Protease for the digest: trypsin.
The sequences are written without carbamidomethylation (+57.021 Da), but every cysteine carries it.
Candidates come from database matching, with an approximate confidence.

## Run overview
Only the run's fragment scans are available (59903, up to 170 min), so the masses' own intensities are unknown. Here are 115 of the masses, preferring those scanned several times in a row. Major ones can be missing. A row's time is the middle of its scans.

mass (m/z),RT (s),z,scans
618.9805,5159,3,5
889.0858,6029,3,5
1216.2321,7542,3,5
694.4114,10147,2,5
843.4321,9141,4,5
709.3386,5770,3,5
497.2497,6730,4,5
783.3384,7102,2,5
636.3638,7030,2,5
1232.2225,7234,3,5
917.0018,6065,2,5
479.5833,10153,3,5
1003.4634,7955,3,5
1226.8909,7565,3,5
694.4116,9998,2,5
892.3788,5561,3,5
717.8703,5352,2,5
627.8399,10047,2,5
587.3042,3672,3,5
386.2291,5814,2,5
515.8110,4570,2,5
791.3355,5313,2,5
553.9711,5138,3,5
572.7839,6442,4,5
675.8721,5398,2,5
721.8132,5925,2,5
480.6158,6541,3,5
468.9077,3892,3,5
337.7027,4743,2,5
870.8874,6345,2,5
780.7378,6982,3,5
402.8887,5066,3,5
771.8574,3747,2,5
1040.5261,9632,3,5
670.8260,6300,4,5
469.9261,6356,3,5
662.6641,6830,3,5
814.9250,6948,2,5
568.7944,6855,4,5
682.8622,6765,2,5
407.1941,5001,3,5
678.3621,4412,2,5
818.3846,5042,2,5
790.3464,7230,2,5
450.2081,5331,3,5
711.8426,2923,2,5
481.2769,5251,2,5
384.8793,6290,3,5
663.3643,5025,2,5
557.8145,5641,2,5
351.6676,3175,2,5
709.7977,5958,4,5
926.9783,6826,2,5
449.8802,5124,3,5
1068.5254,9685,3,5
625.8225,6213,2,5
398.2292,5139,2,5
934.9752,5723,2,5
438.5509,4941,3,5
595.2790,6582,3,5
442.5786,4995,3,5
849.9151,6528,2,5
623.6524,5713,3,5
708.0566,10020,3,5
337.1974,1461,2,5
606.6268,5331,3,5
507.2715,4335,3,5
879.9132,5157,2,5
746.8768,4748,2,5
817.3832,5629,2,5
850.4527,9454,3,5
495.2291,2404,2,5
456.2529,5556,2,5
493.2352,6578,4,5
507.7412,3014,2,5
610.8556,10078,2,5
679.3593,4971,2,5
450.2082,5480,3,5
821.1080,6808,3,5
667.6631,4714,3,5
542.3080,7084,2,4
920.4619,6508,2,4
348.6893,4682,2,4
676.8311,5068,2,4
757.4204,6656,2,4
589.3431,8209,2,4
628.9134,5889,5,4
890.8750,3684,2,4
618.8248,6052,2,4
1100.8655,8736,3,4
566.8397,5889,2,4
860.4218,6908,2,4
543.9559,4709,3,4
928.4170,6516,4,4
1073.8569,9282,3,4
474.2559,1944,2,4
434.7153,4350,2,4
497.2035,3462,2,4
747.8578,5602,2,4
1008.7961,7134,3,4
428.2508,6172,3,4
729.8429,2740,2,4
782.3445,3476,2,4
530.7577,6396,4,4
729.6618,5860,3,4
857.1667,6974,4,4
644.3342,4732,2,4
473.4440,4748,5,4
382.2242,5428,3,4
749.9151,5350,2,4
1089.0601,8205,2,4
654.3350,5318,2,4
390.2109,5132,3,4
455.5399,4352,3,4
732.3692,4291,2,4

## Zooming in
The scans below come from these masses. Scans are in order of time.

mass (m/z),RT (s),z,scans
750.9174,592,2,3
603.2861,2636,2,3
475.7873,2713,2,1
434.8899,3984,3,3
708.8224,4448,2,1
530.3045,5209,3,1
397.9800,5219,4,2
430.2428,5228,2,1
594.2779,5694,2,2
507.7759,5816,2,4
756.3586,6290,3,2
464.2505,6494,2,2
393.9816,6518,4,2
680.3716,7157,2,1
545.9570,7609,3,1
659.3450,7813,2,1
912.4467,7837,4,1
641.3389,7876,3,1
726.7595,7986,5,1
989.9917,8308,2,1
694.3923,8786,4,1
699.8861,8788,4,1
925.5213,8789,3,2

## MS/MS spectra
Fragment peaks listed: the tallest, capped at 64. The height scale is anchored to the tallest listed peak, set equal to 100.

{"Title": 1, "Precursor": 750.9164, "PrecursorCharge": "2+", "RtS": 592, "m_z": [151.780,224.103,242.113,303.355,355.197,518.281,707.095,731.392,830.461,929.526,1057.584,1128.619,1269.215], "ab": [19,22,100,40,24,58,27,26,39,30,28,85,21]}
Best match: ASTIAQVVNVLEEK (90%)
Peaks accounted for: 518.28 (y4+), 731.39 (y6+), 830.46 (y7+), 929.53 (y8+), 1057.58 (y9+), 1128.62 (y10+), 242.11 (b3-H2O+), 355.20 (b4-H2O+)

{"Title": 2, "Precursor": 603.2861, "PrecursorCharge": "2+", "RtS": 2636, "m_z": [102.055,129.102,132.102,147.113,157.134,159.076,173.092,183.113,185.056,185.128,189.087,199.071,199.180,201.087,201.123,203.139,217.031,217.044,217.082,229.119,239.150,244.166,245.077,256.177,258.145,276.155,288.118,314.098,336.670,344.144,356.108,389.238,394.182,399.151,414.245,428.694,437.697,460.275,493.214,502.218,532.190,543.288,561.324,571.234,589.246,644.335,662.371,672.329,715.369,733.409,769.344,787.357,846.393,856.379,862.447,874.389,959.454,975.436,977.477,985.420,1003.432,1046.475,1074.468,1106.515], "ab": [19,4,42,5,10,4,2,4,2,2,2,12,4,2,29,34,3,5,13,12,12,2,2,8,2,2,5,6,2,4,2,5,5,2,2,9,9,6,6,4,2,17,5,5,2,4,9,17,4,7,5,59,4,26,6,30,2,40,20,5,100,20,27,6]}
Best match: VRTGEEDSEAL (99%)
Peaks accounted for: 132.10 (y1+), 203.14 (y2+), 256.18 (b2+), 414.25 (b4+), 543.29 (b5+), 672.33 (b6+), 336.67 (b6++), 787.36 (b7+), 394.18 (b7++), 874.39 (b8+), 437.70 (b8++), 1003.43 (b9+), 502.22 (b9++), 1074.47 (b10+), 185.13 (y2-H2O+), 239.15 (b2-NH3+), 769.34 (b7-H2O+), 856.38 (b8-H2O+), 428.69 (b8-H2O++), 985.42 (b9-H2O+), 493.21 (b9-H2O++), 644.34 (a6+), 846.39 (a8+), 975.44 (a9+), 1046.48 (a10+), 159.08 (internal TG), 173.09 (internal EA-CO), 189.09 (internal SE-CO), 199.07 (internal SE-H2O), 201.09 (internal EA), 217.08 (internal SE), 245.08 (internal ED), 288.12 (internal TGE), 102.06 (imm(E))

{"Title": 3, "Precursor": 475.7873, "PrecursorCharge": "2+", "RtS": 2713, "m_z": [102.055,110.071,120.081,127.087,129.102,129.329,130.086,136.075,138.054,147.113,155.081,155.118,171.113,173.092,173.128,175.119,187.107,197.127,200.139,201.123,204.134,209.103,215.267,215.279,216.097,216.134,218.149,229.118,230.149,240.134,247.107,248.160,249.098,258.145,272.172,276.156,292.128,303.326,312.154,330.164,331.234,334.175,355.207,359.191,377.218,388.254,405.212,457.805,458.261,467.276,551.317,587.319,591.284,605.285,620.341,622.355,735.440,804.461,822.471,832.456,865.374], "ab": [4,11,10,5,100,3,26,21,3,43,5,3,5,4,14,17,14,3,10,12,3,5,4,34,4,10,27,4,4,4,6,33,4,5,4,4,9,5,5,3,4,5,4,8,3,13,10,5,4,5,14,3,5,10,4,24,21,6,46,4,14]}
Best match: KSIAYGIAK (99%)
Peaks accounted for: 147.11 (y1+), 218.15 (y2+), 331.23 (y3+), 388.25 (y4+), 551.32 (y5+), 622.36 (y6+), 735.44 (y7+), 822.47 (y8+), 216.13 (b2+), 620.34 (b6+), 804.46 (b8+), 129.10 (y1-H2O+), 130.09 (y1-NH3+), 200.14 (y2-H2O+), 201.12 (y2-NH3+), 467.28 (precursor-NH3++), 292.13 (internal AYG), 334.18 (internal YGI), 405.21 (internal IAYG), 136.08 (imm(Y))

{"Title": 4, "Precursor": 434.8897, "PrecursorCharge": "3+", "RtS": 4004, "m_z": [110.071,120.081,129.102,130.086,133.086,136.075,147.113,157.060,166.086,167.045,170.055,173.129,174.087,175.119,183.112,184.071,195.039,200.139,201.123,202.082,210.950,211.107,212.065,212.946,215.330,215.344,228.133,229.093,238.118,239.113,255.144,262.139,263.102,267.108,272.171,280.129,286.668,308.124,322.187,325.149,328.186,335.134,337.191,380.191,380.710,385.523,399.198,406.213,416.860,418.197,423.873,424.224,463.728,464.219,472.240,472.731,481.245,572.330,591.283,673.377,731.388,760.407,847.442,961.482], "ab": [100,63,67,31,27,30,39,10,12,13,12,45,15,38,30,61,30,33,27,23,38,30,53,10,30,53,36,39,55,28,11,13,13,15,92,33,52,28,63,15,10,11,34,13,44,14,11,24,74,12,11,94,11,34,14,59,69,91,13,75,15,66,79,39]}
Best match: NNLNSSTHIRF (99%)
Peaks accounted for: 166.09 (y1+), 322.19 (y2+), 572.33 (y4+), 286.67 (y4++), 673.38 (y5+), 337.19 (y5++), 760.41 (y6+), 380.71 (y6++), 847.44 (y7+), 424.22 (y7++), 961.48 (y8+), 481.25 (y8++), 229.09 (b2+), 328.19 (y5-H2O++), 472.24 (y8-H2O++), 472.73 (y8-NH3++), 212.07 (b2-NH3+), 325.15 (b3-NH3+), 174.09 (internal NS-CO), 184.07 (internal NS-H2O), 200.14 (internal NL-CO), 202.08 (internal NS), 228.13 (internal NL), 239.11 (internal TH), 110.07 (imm(H)), 120.08 (imm(F))

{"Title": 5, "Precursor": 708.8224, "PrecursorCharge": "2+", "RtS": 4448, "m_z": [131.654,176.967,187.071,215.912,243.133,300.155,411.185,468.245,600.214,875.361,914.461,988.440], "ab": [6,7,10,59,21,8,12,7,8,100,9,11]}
Best match: EGLELPEDEEEK (90%)
Peaks accounted for: 875.36 (y7+), 988.44 (y8+), 187.07 (b2+), 300.16 (b3+), 411.19 (b4-H2O+), 243.13 (internal LE), 600.21 (internal PEDEE)

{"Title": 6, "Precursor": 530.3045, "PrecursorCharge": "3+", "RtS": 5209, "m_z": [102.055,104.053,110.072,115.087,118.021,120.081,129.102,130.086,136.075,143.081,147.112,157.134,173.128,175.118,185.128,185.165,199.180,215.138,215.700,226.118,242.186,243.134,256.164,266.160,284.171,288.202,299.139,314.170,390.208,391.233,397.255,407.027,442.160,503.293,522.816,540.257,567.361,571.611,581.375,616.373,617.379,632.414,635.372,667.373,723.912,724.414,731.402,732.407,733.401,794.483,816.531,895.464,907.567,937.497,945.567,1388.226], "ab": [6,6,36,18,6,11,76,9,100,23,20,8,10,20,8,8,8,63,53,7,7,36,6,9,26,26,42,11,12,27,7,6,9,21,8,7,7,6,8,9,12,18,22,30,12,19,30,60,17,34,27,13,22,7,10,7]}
Best match: AAIAM(+15.99)AHLGGIGIIHK (99%)
Peaks accounted for: 147.11 (y1+), 284.17 (y2+), 397.26 (y3+), 567.36 (y5+), 794.48 (y8+), 907.57 (y9+), 522.82 (y10++), 667.37 (y13++), 723.91 (y14++), 143.08 (b2+), 256.16 (b3+), 129.10 (y1-H2O+), 130.09 (y1-NH3+), 266.16 (y2-H2O+), 635.37 (y13-CH4SO++), 115.09 (a2+), 104.05 (imm(M)), 110.07 (imm(H)), 724.41 (y14++ iso1)
Probably co-isolated: YYDLLSQR, charge 2, m/z 529.27; its peaks: 175.12 (y1+), 390.21 (y3+), 442.16 (b3+), 503.29 (y4+), 616.37 (y5+), 731.40 (y6+)

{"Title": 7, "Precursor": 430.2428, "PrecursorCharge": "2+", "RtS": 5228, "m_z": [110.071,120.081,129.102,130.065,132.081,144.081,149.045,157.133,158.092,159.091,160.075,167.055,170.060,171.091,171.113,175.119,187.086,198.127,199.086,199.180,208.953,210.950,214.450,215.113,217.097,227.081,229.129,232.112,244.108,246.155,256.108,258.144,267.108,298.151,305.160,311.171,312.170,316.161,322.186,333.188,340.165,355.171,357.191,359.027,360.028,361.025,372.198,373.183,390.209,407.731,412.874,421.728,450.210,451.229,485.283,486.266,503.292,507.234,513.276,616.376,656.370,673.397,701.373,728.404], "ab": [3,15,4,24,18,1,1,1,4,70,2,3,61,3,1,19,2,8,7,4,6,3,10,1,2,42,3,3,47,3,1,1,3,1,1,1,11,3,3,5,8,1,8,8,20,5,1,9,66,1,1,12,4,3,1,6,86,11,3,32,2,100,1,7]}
Best match: WGIIGSAR (99%)
Peaks accounted for: 175.12 (y1+), 246.16 (y2+), 333.19 (y3+), 390.21 (y4+), 503.29 (y5+), 616.38 (y6+), 673.40 (y7+), 244.11 (b2+), 357.19 (b3+), 158.09 (y1-NH3+), 229.13 (y2-NH3+), 316.16 (y3-NH3+), 372.20 (y4-H2O+), 373.18 (y4-NH3+), 485.28 (y5-H2O+), 486.27 (y5-NH3+), 656.37 (y7-NH3+), 421.73 (precursor-NH3++), 171.11 (internal GI), 258.14 (internal IGS), 159.09 (imm(W))

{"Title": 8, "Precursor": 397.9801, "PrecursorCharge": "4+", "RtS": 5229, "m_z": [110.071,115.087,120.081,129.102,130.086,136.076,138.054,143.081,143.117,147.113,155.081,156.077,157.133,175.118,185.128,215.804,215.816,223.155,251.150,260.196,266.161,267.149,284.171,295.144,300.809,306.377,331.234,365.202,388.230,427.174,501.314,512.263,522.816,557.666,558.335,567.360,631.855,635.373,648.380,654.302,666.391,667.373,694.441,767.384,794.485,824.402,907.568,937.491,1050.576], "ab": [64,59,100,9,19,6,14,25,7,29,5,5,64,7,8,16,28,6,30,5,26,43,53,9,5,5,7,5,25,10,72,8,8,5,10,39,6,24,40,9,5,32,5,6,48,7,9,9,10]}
Same neutral mass as scan 6, at another charge and at about the same time. Shared peaks include scan 6's b2+, y1+, y2+, y5+, y8+, y9+, y10++ and y13++.
Best match: AAIAM(+15.99)AHLGGIGIIHK (99%)
Peaks accounted for: 147.11 (y1+), 284.17 (y2+), 567.36 (y5+), 794.49 (y8+), 907.57 (y9+), 522.82 (y10++), 558.34 (y11++), 631.86 (y12++), 667.37 (y13++), 143.08 (b2+), 129.10 (y1-H2O+), 130.09 (y1-NH3+), 266.16 (y2-H2O+), 635.37 (y13-CH4SO++), 115.09 (a2+), 157.13 (internal AI-CO), 185.13 (internal AI), 223.16 (internal HL-CO), 251.15 (internal HL), 427.17 (internal AM(+15.99)AH), 110.07 (imm(H))

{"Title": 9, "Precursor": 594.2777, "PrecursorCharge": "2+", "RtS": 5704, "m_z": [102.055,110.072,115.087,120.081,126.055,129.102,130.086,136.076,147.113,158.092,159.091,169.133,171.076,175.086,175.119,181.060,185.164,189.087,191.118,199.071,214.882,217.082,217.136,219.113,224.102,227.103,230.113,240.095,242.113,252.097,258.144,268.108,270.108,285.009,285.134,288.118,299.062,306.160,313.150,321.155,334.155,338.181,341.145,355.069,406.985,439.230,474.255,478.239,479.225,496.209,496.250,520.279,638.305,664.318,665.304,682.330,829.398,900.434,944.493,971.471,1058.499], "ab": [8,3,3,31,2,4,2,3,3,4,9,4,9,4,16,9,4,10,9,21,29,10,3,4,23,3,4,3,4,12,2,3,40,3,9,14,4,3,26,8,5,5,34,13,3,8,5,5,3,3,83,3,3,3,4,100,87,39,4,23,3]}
Best match: ESAAFWGTYR (99%)
Peaks accounted for: 175.12 (y1+), 338.18 (y2+), 439.23 (y3+), 496.25 (y4+), 682.33 (y5+), 829.40 (y6+), 900.43 (y7+), 971.47 (y8+), 1058.50 (y9+), 217.08 (b2+), 288.12 (b3+), 158.09 (y1-NH3+), 321.16 (y2-NH3+), 478.24 (y4-H2O+), 479.23 (y4-NH3+), 664.32 (y5-H2O+), 665.30 (y5-NH3+), 199.07 (b2-H2O+), 270.11 (b3-H2O+), 341.15 (b4-H2O+), 102.06 (a1+), 189.09 (a2+), 191.12 (internal AF-CO), 219.11 (internal AF), 230.11 (internal SAA), 306.16 (internal FW-CO), 334.16 (internal FW), 120.08 (imm(F)), 136.08 (imm(Y)), 159.09 (imm(W))

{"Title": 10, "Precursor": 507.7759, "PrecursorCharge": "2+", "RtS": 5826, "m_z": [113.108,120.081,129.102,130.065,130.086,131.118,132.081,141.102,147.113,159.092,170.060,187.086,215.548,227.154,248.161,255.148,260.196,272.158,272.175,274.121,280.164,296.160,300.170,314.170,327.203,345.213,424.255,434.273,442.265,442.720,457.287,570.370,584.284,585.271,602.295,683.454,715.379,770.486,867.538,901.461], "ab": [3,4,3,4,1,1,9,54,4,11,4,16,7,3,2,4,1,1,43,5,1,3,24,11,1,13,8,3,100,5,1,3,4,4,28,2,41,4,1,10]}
Best match: LWICPPTK (99%)
Peaks accounted for: 147.11 (y1+), 248.16 (y2+), 345.21 (y3+), 442.27 (y4+), 602.30 (y5+), 715.38 (y6+), 901.46 (y7+), 300.17 (b2+), 129.10 (y1-H2O+), 130.09 (y1-NH3+), 327.20 (y3-H2O+), 424.26 (y4-H2O+), 584.28 (y5-H2O+), 585.27 (y5-NH3+), 442.72 (y7-NH3++), 272.18 (a2+), 274.12 (internal IC), 296.16 (internal PPT), 159.09 (imm(W))

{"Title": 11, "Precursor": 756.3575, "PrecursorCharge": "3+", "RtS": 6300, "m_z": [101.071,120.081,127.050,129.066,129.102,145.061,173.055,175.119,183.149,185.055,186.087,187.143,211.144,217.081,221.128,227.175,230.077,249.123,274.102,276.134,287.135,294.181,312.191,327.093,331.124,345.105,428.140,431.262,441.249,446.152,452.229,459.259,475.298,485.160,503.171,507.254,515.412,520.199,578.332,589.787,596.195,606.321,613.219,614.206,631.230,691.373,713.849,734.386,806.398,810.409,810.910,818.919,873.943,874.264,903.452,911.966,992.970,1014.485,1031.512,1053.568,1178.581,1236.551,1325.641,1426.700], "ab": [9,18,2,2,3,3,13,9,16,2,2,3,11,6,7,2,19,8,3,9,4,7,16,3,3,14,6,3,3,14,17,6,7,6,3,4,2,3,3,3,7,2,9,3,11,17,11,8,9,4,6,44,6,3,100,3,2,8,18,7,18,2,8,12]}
Best match: N(+0.98)GGDTGQPITFFQPDSETAKR (99%)
Peaks accounted for: 175.12 (y1+), 475.30 (y4+), 691.37 (y6+), 806.40 (y7+), 903.45 (y8+), 452.23 (y8++), 1031.51 (y9+), 1178.58 (y10+), 589.79 (y10++), 1325.64 (y11+), 1426.70 (y12+), 713.85 (y12++), 818.92 (y14++), 173.06 (b2+), 230.08 (b3+), 345.11 (b4+), 446.15 (b5+), 503.17 (b6+), 631.23 (b7+), 1236.55 (b12+), 1014.49 (y9-NH3+), 507.25 (y9-H2O++), 810.41 (y14-NH3++), 873.94 (y15-H2O++), 327.09 (b4-H2O+), 428.14 (b5-H2O+), 485.16 (b6-H2O+), 613.22 (b7-H2O+), 614.21 (b7-NH3+), 145.06 (a2+), 183.15 (internal PI-CO), 186.09 (internal GQ), 211.14 (internal PI), 217.08 (internal DT), 221.13 (internal TF-CO), 249.12 (internal TF), 274.10 (internal GDT), 276.13 (internal FQ), 287.14 (internal TGQ), 294.18 (internal PIT-H2O), 312.19 (internal PIT), 331.12 (internal GGDT), 459.26 (internal PITF), 734.39 (internal PITFFQ), 101.07 (imm(Q)), 120.08 (imm(F)), 810.91 (y14-NH3++ iso1)

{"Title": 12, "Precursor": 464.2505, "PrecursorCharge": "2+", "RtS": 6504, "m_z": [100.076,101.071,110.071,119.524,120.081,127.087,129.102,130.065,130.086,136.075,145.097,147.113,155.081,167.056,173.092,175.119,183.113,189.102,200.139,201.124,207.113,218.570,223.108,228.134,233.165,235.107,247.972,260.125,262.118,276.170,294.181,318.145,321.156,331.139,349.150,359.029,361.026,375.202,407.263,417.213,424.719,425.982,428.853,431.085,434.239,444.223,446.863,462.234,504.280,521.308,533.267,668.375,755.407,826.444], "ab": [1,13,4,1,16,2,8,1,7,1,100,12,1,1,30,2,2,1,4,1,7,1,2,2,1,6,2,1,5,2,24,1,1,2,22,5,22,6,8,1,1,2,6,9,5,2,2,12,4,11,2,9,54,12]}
Best match: TASFNLFK (99%)
Peaks accounted for: 147.11 (y1+), 294.18 (y2+), 407.26 (y3+), 521.31 (y4+), 668.38 (y5+), 755.41 (y6+), 826.44 (y7+), 173.09 (b2+), 260.13 (b3+), 129.10 (y1-H2O+), 130.09 (y1-NH3+), 276.17 (y2-H2O+), 504.28 (y4-NH3+), 155.08 (b2-H2O+), 145.10 (a2+), 200.14 (internal NL-CO), 207.11 (internal SF-CO), 228.13 (internal NL), 235.11 (internal SF), 262.12 (internal FN), 331.14 (internal SFN-H2O), 349.15 (internal SFN), 375.20 (internal FNL), 462.23 (internal SFNL), 120.08 (imm(F))

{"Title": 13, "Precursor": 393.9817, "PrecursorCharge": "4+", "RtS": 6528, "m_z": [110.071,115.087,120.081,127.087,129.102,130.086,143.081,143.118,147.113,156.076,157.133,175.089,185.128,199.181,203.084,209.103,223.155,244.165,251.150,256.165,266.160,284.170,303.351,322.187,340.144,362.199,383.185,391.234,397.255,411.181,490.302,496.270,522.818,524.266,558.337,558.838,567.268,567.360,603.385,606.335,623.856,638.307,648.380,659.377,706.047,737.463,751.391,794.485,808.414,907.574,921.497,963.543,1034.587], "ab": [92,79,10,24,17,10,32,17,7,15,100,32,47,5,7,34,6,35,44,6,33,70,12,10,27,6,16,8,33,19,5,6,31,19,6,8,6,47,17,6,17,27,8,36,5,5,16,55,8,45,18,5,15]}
Compared with scan 8, the neutral mass is about 15.99 Da lighter. The peaks in common include scan 8's b2+, y1+, y2+, y5+, y8+, y9+, y10++ and y11++. Moved by the same mass, divided by the ion's charge: that scan's y12++ to 623.86, y13++ to 659.38.
Best match: AAIAMAHLGGIGIIHK (99%)
Peaks accounted for: 147.11 (y1+), 284.17 (y2+), 397.26 (y3+), 567.36 (y5+), 737.46 (y7+), 794.49 (y8+), 907.57 (y9+), 522.82 (y10++), 558.34 (y11++), 623.86 (y12++), 659.38 (y13++), 143.08 (b2+), 256.17 (b3+), 129.10 (y1-H2O+), 130.09 (y1-NH3+), 266.16 (y2-H2O+), 115.09 (a2+), 157.13 (internal AI-CO), 175.09 (internal AM-CO), 185.13 (internal AI), 203.08 (internal AM), 209.10 (internal AH), 223.16 (internal HL-CO), 251.15 (internal HL), 322.19 (internal AHL), 340.14 (internal MAH), 411.18 (internal AMAH), 110.07 (imm(H))

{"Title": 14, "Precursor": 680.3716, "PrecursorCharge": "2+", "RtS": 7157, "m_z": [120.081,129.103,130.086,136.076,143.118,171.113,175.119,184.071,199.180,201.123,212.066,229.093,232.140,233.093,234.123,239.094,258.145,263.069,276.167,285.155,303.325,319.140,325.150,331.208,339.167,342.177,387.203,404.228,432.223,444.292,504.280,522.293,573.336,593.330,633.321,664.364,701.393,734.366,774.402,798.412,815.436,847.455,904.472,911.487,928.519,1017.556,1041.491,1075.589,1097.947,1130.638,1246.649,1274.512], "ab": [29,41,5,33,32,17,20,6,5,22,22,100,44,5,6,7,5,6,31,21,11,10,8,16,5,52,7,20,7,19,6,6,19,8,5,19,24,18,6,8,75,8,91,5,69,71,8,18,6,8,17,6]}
Best match: IGNFLNQELVGR (99%)
Peaks accounted for: 175.12 (y1+), 232.14 (y2+), 331.21 (y3+), 444.29 (y4+), 573.34 (y5+), 701.39 (y6+), 815.44 (y7+), 928.52 (y8+), 1075.59 (y9+), 1246.65 (y11+), 171.11 (b2+), 285.16 (b3+), 432.22 (b4+), 798.41 (y7-NH3+), 911.49 (y8-NH3+), 143.12 (a2+), 404.23 (a4+), 319.14 (internal GNF), 120.08 (imm(F))
Probably co-isolated: AVM(+15.99)DDFAAFVEK, charge 2, m/z 679.82; its peaks: 522.29 (y4+), 593.33 (y5+), 664.36 (y6+), 1041.49 (y9+)

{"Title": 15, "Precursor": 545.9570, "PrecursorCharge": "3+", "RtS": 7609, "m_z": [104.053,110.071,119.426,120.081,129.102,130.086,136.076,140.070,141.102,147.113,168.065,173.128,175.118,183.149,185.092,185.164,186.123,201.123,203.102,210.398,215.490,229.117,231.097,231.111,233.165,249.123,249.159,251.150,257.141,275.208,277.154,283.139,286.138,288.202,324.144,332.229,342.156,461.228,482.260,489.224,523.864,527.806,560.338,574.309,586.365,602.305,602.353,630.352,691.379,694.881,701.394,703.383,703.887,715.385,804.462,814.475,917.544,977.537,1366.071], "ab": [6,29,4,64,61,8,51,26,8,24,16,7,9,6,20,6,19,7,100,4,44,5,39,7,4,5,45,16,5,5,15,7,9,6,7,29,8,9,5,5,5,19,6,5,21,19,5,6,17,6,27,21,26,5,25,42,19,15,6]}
Best match: TQ(+0.98)FGFHLIMLDGKK (90%)
Peaks accounted for: 147.11 (y1+), 275.21 (y2+), 332.23 (y3+), 560.34 (y5+), 691.38 (y6+), 804.46 (y7+), 917.54 (y8+), 527.81 (y9++), 703.38 (y12++), 231.10 (b2+), 129.10 (y1-H2O+), 130.09 (y1-NH3+), 203.10 (a2+), 286.14 (internal LDG), 342.16 (internal GFH), 489.22 (internal FGFH), 104.05 (imm(M)), 110.07 (imm(H)), 120.08 (imm(F)), 703.89 (y12++ iso1)

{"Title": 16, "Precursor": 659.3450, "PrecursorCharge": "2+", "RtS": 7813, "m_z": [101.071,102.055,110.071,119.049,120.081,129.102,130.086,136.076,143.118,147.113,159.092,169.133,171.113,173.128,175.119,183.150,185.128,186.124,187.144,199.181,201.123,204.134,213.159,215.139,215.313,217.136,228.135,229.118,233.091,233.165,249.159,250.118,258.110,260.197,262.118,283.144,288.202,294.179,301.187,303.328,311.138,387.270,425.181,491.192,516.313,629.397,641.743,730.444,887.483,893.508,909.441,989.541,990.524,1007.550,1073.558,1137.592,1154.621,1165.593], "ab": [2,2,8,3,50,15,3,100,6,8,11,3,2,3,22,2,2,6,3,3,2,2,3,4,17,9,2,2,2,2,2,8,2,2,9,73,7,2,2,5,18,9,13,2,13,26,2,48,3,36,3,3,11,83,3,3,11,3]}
Best match: YFNYTLEVIR (99%)
Peaks accounted for: 175.12 (y1+), 288.20 (y2+), 387.27 (y3+), 516.31 (y4+), 629.40 (y5+), 730.44 (y6+), 893.51 (y7+), 1007.55 (y8+), 1154.62 (y9+), 311.14 (b2+), 425.18 (b3+), 989.54 (y8-H2O+), 990.52 (y8-NH3+), 1137.59 (y9-NH3+), 283.14 (a2+), 187.14 (internal TL-CO), 201.12 (internal EV-CO), 213.16 (internal VI), 215.14 (internal TL), 229.12 (internal EV), 262.12 (internal FN), 102.06 (imm(E)), 120.08 (imm(F)), 136.08 (imm(Y))

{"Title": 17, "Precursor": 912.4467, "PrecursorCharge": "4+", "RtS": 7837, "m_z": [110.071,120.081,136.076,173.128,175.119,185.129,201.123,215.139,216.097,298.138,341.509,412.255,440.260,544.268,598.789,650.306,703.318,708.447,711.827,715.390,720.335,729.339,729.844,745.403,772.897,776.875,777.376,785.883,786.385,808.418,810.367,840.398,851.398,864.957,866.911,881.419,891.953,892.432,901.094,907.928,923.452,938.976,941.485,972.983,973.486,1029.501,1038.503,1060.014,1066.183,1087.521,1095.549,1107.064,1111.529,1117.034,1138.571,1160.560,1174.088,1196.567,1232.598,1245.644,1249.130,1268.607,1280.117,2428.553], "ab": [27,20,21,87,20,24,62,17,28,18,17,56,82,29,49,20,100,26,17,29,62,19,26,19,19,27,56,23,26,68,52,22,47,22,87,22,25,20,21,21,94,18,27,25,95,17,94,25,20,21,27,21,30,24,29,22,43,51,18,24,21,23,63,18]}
Best match: ELAHGITHNNPDASLMVLLVDERPEEVTDM(+15.99)QR via the M+1 peak (85%) or something else (15%)
Peaks accounted for: 175.12 (y1+), 703.32 (y11++), 810.37 (y13++), 866.91 (y14++), 923.45 (y15++), 972.98 (y16++), 1038.50 (y17++), 1138.57 (y19++), 1174.09 (y20++), 1280.12 (y22++), 1111.53 (y29+++), 973.49 (b9+), 1087.52 (b10+), 544.27 (b10++), 650.31 (b12++), 729.34 (b14++), 785.88 (b15++), 851.40 (b16++), 1066.18 (b29+++), 1029.50 (y17-H2O++), 720.34 (b14-H2O++), 776.88 (b15-H2O++), 777.38 (b15-NH3++), 892.43 (b17-NH3++), 215.14 (a2+), 907.93 (precursor-NH3++++), 173.13 (internal SL-CO), 185.13 (internal LA), 201.12 (internal SL), 110.07 (imm(H)), 729.84 (b14++ iso1), 786.39 (b15++ iso1)

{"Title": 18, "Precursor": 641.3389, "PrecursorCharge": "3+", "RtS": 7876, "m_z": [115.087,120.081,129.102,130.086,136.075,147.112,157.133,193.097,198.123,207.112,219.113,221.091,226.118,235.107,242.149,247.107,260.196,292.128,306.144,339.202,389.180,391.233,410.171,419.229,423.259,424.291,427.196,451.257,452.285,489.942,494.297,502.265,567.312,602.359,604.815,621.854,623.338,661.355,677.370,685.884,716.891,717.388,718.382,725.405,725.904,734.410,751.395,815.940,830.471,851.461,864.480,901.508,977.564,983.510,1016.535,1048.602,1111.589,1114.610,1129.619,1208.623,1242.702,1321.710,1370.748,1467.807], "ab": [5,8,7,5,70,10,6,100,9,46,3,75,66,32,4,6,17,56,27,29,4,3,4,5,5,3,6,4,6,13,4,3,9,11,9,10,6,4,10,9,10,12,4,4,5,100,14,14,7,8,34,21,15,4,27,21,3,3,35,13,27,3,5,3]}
Best match: GYAYPQIIDAIDRGEIK (99%)
Peaks accounted for: 147.11 (y1+), 260.20 (y2+), 602.36 (y5+), 717.39 (y6+), 830.47 (y7+), 901.51 (y8+), 451.26 (y8++), 1016.54 (y9+), 1129.62 (y10+), 1242.70 (y11+), 621.85 (y11++), 1370.75 (y12+), 685.88 (y12++), 1467.81 (y13+), 734.41 (y13++), 815.94 (y14++), 851.46 (y15++), 221.09 (b2+), 292.13 (b3+), 129.10 (y1-H2O+), 130.09 (y1-NH3+), 677.37 (y12-NH3++), 725.41 (y13-H2O++), 725.90 (y13-NH3++), 193.10 (a2+), 198.12 (internal PQ-CO), 207.11 (internal YA-CO), 226.12 (internal PQ), 235.11 (internal YA), 242.15 (internal QI), 339.20 (internal PQI), 389.18 (internal YPQ), 452.29 (internal PQII), 502.27 (internal YPQI), 567.31 (internal PQIID), 136.08 (imm(Y))

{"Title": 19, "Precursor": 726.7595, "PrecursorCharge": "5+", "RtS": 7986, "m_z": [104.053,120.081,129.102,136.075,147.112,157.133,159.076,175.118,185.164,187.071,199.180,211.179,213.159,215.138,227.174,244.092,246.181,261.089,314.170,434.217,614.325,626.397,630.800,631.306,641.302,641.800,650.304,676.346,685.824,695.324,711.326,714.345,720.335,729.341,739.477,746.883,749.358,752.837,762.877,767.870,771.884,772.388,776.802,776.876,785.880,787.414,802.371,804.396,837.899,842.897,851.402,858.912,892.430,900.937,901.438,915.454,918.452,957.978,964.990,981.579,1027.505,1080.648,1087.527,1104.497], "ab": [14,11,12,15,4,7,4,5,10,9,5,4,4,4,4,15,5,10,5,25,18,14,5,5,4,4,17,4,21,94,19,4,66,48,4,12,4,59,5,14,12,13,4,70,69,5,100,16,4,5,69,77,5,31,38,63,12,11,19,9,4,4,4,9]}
Best match: ELAHGITHNNPDASLMVLLVDERPEEVTDMQR (99%)
Peaks accounted for: 175.12 (y1+), 434.22 (y3+), 749.36 (y6+), 1104.50 (y9+), 630.80 (y10++), 695.32 (y11++), 752.84 (y12++), 802.37 (y13++), 858.91 (y14++), 915.45 (y15++), 964.99 (y16++), 314.17 (b3+), 1087.53 (b10+), 685.82 (b13++), 729.34 (b14++), 785.88 (b15++), 851.40 (b16++), 900.94 (b17++), 676.35 (b19+++), 641.30 (b12-H2O++), 720.34 (b14-H2O++), 776.88 (b15-H2O++), 842.90 (b16-NH3++), 892.43 (b17-NH3++), 215.14 (a2+), 159.08 (internal AS), 185.16 (internal VL-CO), 187.07 (internal DA), 199.18 (internal LL-CO), 213.16 (internal VL), 227.17 (internal LL), 104.05 (imm(M)), 631.31 (y10++ iso1), 641.80 (b12-H2O++ iso1), 901.44 (b17++ iso1)

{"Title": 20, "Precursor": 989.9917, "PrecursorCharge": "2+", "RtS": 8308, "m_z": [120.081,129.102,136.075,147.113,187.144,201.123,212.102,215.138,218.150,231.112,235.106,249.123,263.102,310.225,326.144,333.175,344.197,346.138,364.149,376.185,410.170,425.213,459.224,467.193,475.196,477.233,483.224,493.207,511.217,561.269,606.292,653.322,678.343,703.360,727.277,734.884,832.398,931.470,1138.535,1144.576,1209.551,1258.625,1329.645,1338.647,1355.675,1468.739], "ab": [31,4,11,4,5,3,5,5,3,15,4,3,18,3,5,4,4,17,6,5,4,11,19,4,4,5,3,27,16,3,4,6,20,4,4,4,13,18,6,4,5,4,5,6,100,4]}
Best match: FDFTLPNNVVEQEIDAK (99%)
Peaks accounted for: 147.11 (y1+), 218.15 (y2+), 333.18 (y3+), 703.36 (y6+), 832.40 (y7+), 931.47 (y8+), 1144.58 (y10+), 1258.63 (y11+), 1355.68 (y12+), 678.34 (y12++), 734.88 (y13++), 263.10 (b2+), 410.17 (b3+), 511.22 (b4+), 129.10 (y1-H2O+), 201.12 (y2-NH3+), 1338.65 (y12-NH3+), 493.21 (b4-H2O+), 606.29 (b5-H2O+), 235.11 (a2+), 483.22 (a4+), 187.14 (internal TL-CO), 212.10 (internal PN), 215.14 (internal TL), 231.11 (internal FT-H2O), 249.12 (internal FT), 326.14 (internal PNN), 346.14 (internal DFT-H2O), 364.15 (internal DFT), 425.21 (internal PNNV), 477.23 (internal DFTL), 653.32 (internal PNNVVE), 120.08 (imm(F))

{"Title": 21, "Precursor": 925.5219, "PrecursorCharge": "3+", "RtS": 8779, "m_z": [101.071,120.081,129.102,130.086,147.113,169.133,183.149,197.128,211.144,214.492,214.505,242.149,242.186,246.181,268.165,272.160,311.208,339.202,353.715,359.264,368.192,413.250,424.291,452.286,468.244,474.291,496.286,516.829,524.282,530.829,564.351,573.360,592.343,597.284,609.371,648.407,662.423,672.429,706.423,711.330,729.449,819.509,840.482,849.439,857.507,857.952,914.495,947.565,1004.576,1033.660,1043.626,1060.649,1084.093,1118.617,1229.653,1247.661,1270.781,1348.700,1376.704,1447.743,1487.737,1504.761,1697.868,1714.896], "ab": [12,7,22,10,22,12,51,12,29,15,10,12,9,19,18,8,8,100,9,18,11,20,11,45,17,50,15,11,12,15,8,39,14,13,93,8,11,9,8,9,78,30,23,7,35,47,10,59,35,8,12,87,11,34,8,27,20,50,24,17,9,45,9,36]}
Best match: LKGNPVPIQLPIGAEENFQGVVDLVK (99%)
Peaks accounted for: 147.11 (y1+), 246.18 (y2+), 359.26 (y3+), 474.29 (y4+), 573.36 (y5+), 672.43 (y6+), 729.45 (y7+), 857.51 (y8+), 1004.58 (y9+), 1118.62 (y10+), 1247.66 (y11+), 1376.70 (y12+), 1447.74 (y13+), 1504.76 (y14+), 1714.90 (y16+), 857.95 (y16++), 914.50 (y17++), 242.19 (b2+), 413.25 (b4+), 609.37 (b6+), 706.42 (b7+), 353.72 (b7++), 819.51 (b8+), 947.57 (b9+), 1060.65 (b10+), 530.83 (b10++), 1270.78 (b12+), 129.10 (y1-H2O+), 130.09 (y1-NH3+), 840.48 (y8-NH3+), 1229.65 (y11-H2O+), 1487.74 (y14-NH3+), 1697.87 (y16-NH3+), 849.44 (y16-NH3++), 592.34 (b6-NH3+), 1043.63 (b10-NH3+), 169.13 (internal PV-CO), 183.15 (internal PI-CO), 197.13 (internal PV), 211.14 (internal PI), 242.15 (internal IQ), 268.17 (internal PIG), 339.20 (internal PIQ), 368.19 (internal GNPV), 452.29 (internal PIQL), 468.24 (internal PIGAE), 597.28 (internal PIGAEE), 648.41 (internal PVPIQL), 662.42 (internal PIQLPI), 101.07 (imm(Q)), 120.08 (imm(F))

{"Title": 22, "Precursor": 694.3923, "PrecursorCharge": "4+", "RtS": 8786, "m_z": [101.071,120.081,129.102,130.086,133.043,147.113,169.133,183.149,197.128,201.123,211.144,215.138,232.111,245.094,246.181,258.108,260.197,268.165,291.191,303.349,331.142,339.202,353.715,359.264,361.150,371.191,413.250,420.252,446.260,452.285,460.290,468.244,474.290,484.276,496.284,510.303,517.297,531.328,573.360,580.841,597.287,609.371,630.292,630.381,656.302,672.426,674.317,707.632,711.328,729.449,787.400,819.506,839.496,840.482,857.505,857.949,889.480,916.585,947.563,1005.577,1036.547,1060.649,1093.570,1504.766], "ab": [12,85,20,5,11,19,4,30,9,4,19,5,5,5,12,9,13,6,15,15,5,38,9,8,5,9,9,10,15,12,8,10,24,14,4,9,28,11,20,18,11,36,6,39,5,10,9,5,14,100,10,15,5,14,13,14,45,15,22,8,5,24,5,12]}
The same neutral mass as scan 21, at another charge and at about the same time. Recurring here: scan 21's y3+, y4+, y5+, y6+, y7+, y8+, y14+ and y16++.
Best match: LKGNPVPIQLPIGAEENFQGVVDLVK (99%)
Peaks accounted for: 147.11 (y1+), 246.18 (y2+), 359.26 (y3+), 474.29 (y4+), 573.36 (y5+), 672.43 (y6+), 729.45 (y7+), 857.51 (y8+), 1504.77 (y14+), 857.95 (y16++), 413.25 (b4+), 510.30 (b5+), 609.37 (b6+), 353.72 (b7++), 819.51 (b8+), 947.56 (b9+), 1060.65 (b10+), 129.10 (y1-H2O+), 130.09 (y1-NH3+), 839.50 (y8-H2O+), 840.48 (y8-NH3+), 420.25 (y8-H2O++), 169.13 (internal PV-CO), 183.15 (internal PI-CO), 197.13 (internal PV), 211.14 (internal PI), 258.11 (internal GAE), 268.17 (internal PIG), 339.20 (internal PIQ), 371.19 (internal IGAE), 452.29 (internal PIQL), 468.24 (internal PIGAE), 597.29 (internal PIGAEE), 101.07 (imm(Q)), 120.08 (imm(F))
Probably co-isolated: VACETLLSNGFCVIAGELK, charge 3, m/z 694.35; its peaks: 260.20 (y2+), 331.14 (b3+), 446.26 (y4+), 517.30 (y5+), 630.38 (y6+), 674.32 (b6+), 787.40 (b7+), 889.48 (y8+), 1036.55 (y9+), 1093.57 (y10+)

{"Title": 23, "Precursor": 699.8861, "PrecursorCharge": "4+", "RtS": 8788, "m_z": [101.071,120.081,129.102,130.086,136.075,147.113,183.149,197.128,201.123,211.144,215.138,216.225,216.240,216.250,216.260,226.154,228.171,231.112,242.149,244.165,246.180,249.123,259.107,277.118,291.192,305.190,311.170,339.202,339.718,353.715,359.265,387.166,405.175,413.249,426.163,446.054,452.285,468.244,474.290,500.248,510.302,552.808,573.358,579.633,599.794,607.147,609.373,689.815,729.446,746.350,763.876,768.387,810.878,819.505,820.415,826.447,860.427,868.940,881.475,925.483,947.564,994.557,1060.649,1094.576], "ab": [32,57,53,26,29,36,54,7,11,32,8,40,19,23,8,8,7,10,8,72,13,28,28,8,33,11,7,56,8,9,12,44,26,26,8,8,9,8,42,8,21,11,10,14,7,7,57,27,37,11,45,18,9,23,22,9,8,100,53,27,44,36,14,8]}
Relative to scan 21, the neutral mass is about 21.97 Da heavier. Recurring here: scan 21's b9+, b10+, y1+, y2+, y3+, y4+, y5+ and y7+. Moved by the same mass, divided by the ion's charge: that scan's y16++ to 868.94, y17++ to 925.48.
Best match: LKGNPVPIQLPIGAEENFQGVVDLVK + a sodium ion in place of a proton (+21.982 Da) (site open) (90%)
Peaks accounted for: 147.11 (y1+), 246.18 (y2+), 359.27 (y3+), 474.29 (y4+), 573.36 (y5+), 729.45 (y7+), 763.88 (y14++), 820.42 (y15++), 868.94 (y16++), 925.48 (y17++), 1094.58 (y20++), 413.25 (b4+), 510.30 (b5+), 609.37 (b6+), 305.19 (b6++), 353.72 (b7++), 819.51 (b8+), 947.56 (b9+), 1060.65 (b10+), 129.10 (y1-H2O+), 130.09 (y1-NH3+), 228.17 (y2-H2O+), 860.43 (y16-NH3++), 183.15 (internal PI-CO), 197.13 (internal PV), 211.14 (internal PI), 242.15 (internal IQ), 311.17 (internal NPV), 339.20 (internal PIQ), 452.29 (internal PIQL), 101.07 (imm(Q)), 120.08 (imm(F))

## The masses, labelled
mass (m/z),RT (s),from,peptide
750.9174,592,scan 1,ASTIAQVVNVLEEK
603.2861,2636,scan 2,VRTGEEDSEAL
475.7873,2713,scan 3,KSIAYGIAK
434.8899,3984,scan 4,NNLNSSTHIRF
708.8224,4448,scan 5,EGLELPEDEEEK
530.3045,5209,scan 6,AAIAM(+15.99)AHLGGIGIIHK
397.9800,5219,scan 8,AAIAM(+15.99)AHLGGIGIIHK
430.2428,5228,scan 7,WGIIGSAR
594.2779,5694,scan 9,ESAAFWGTYR
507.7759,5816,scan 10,LWICPPTK
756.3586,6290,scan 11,N(+0.98)GGDTGQPITFFQPDSETAKR
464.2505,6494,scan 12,TASFNLFK
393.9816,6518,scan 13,AAIAMAHLGGIGIIHK
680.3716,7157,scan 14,IGNFLNQELVGR
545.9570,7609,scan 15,TQ(+0.98)FGFHLIMLDGKK
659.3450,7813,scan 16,YFNYTLEVIR
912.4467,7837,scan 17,ELAHGITHNNPDASLMVLLVDERPEEVTDM(+15.99)QR via the M+1 peak
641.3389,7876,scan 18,GYAYPQIIDAIDRGEIK
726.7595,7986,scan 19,ELAHGITHNNPDASLMVLLVDERPEEVTDMQR
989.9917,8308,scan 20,FDFTLPNNVVEQEIDAK
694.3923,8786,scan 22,LKGNPVPIQLPIGAEENFQGVVDLVK
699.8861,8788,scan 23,"LKGNPVPIQLPIGAEENFQGVVDLVK, carrying a sodium ion in place of a proton (+21.982 Da) at an undetermined site"
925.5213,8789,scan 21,LKGNPVPIQLPIGAEENFQGVVDLVK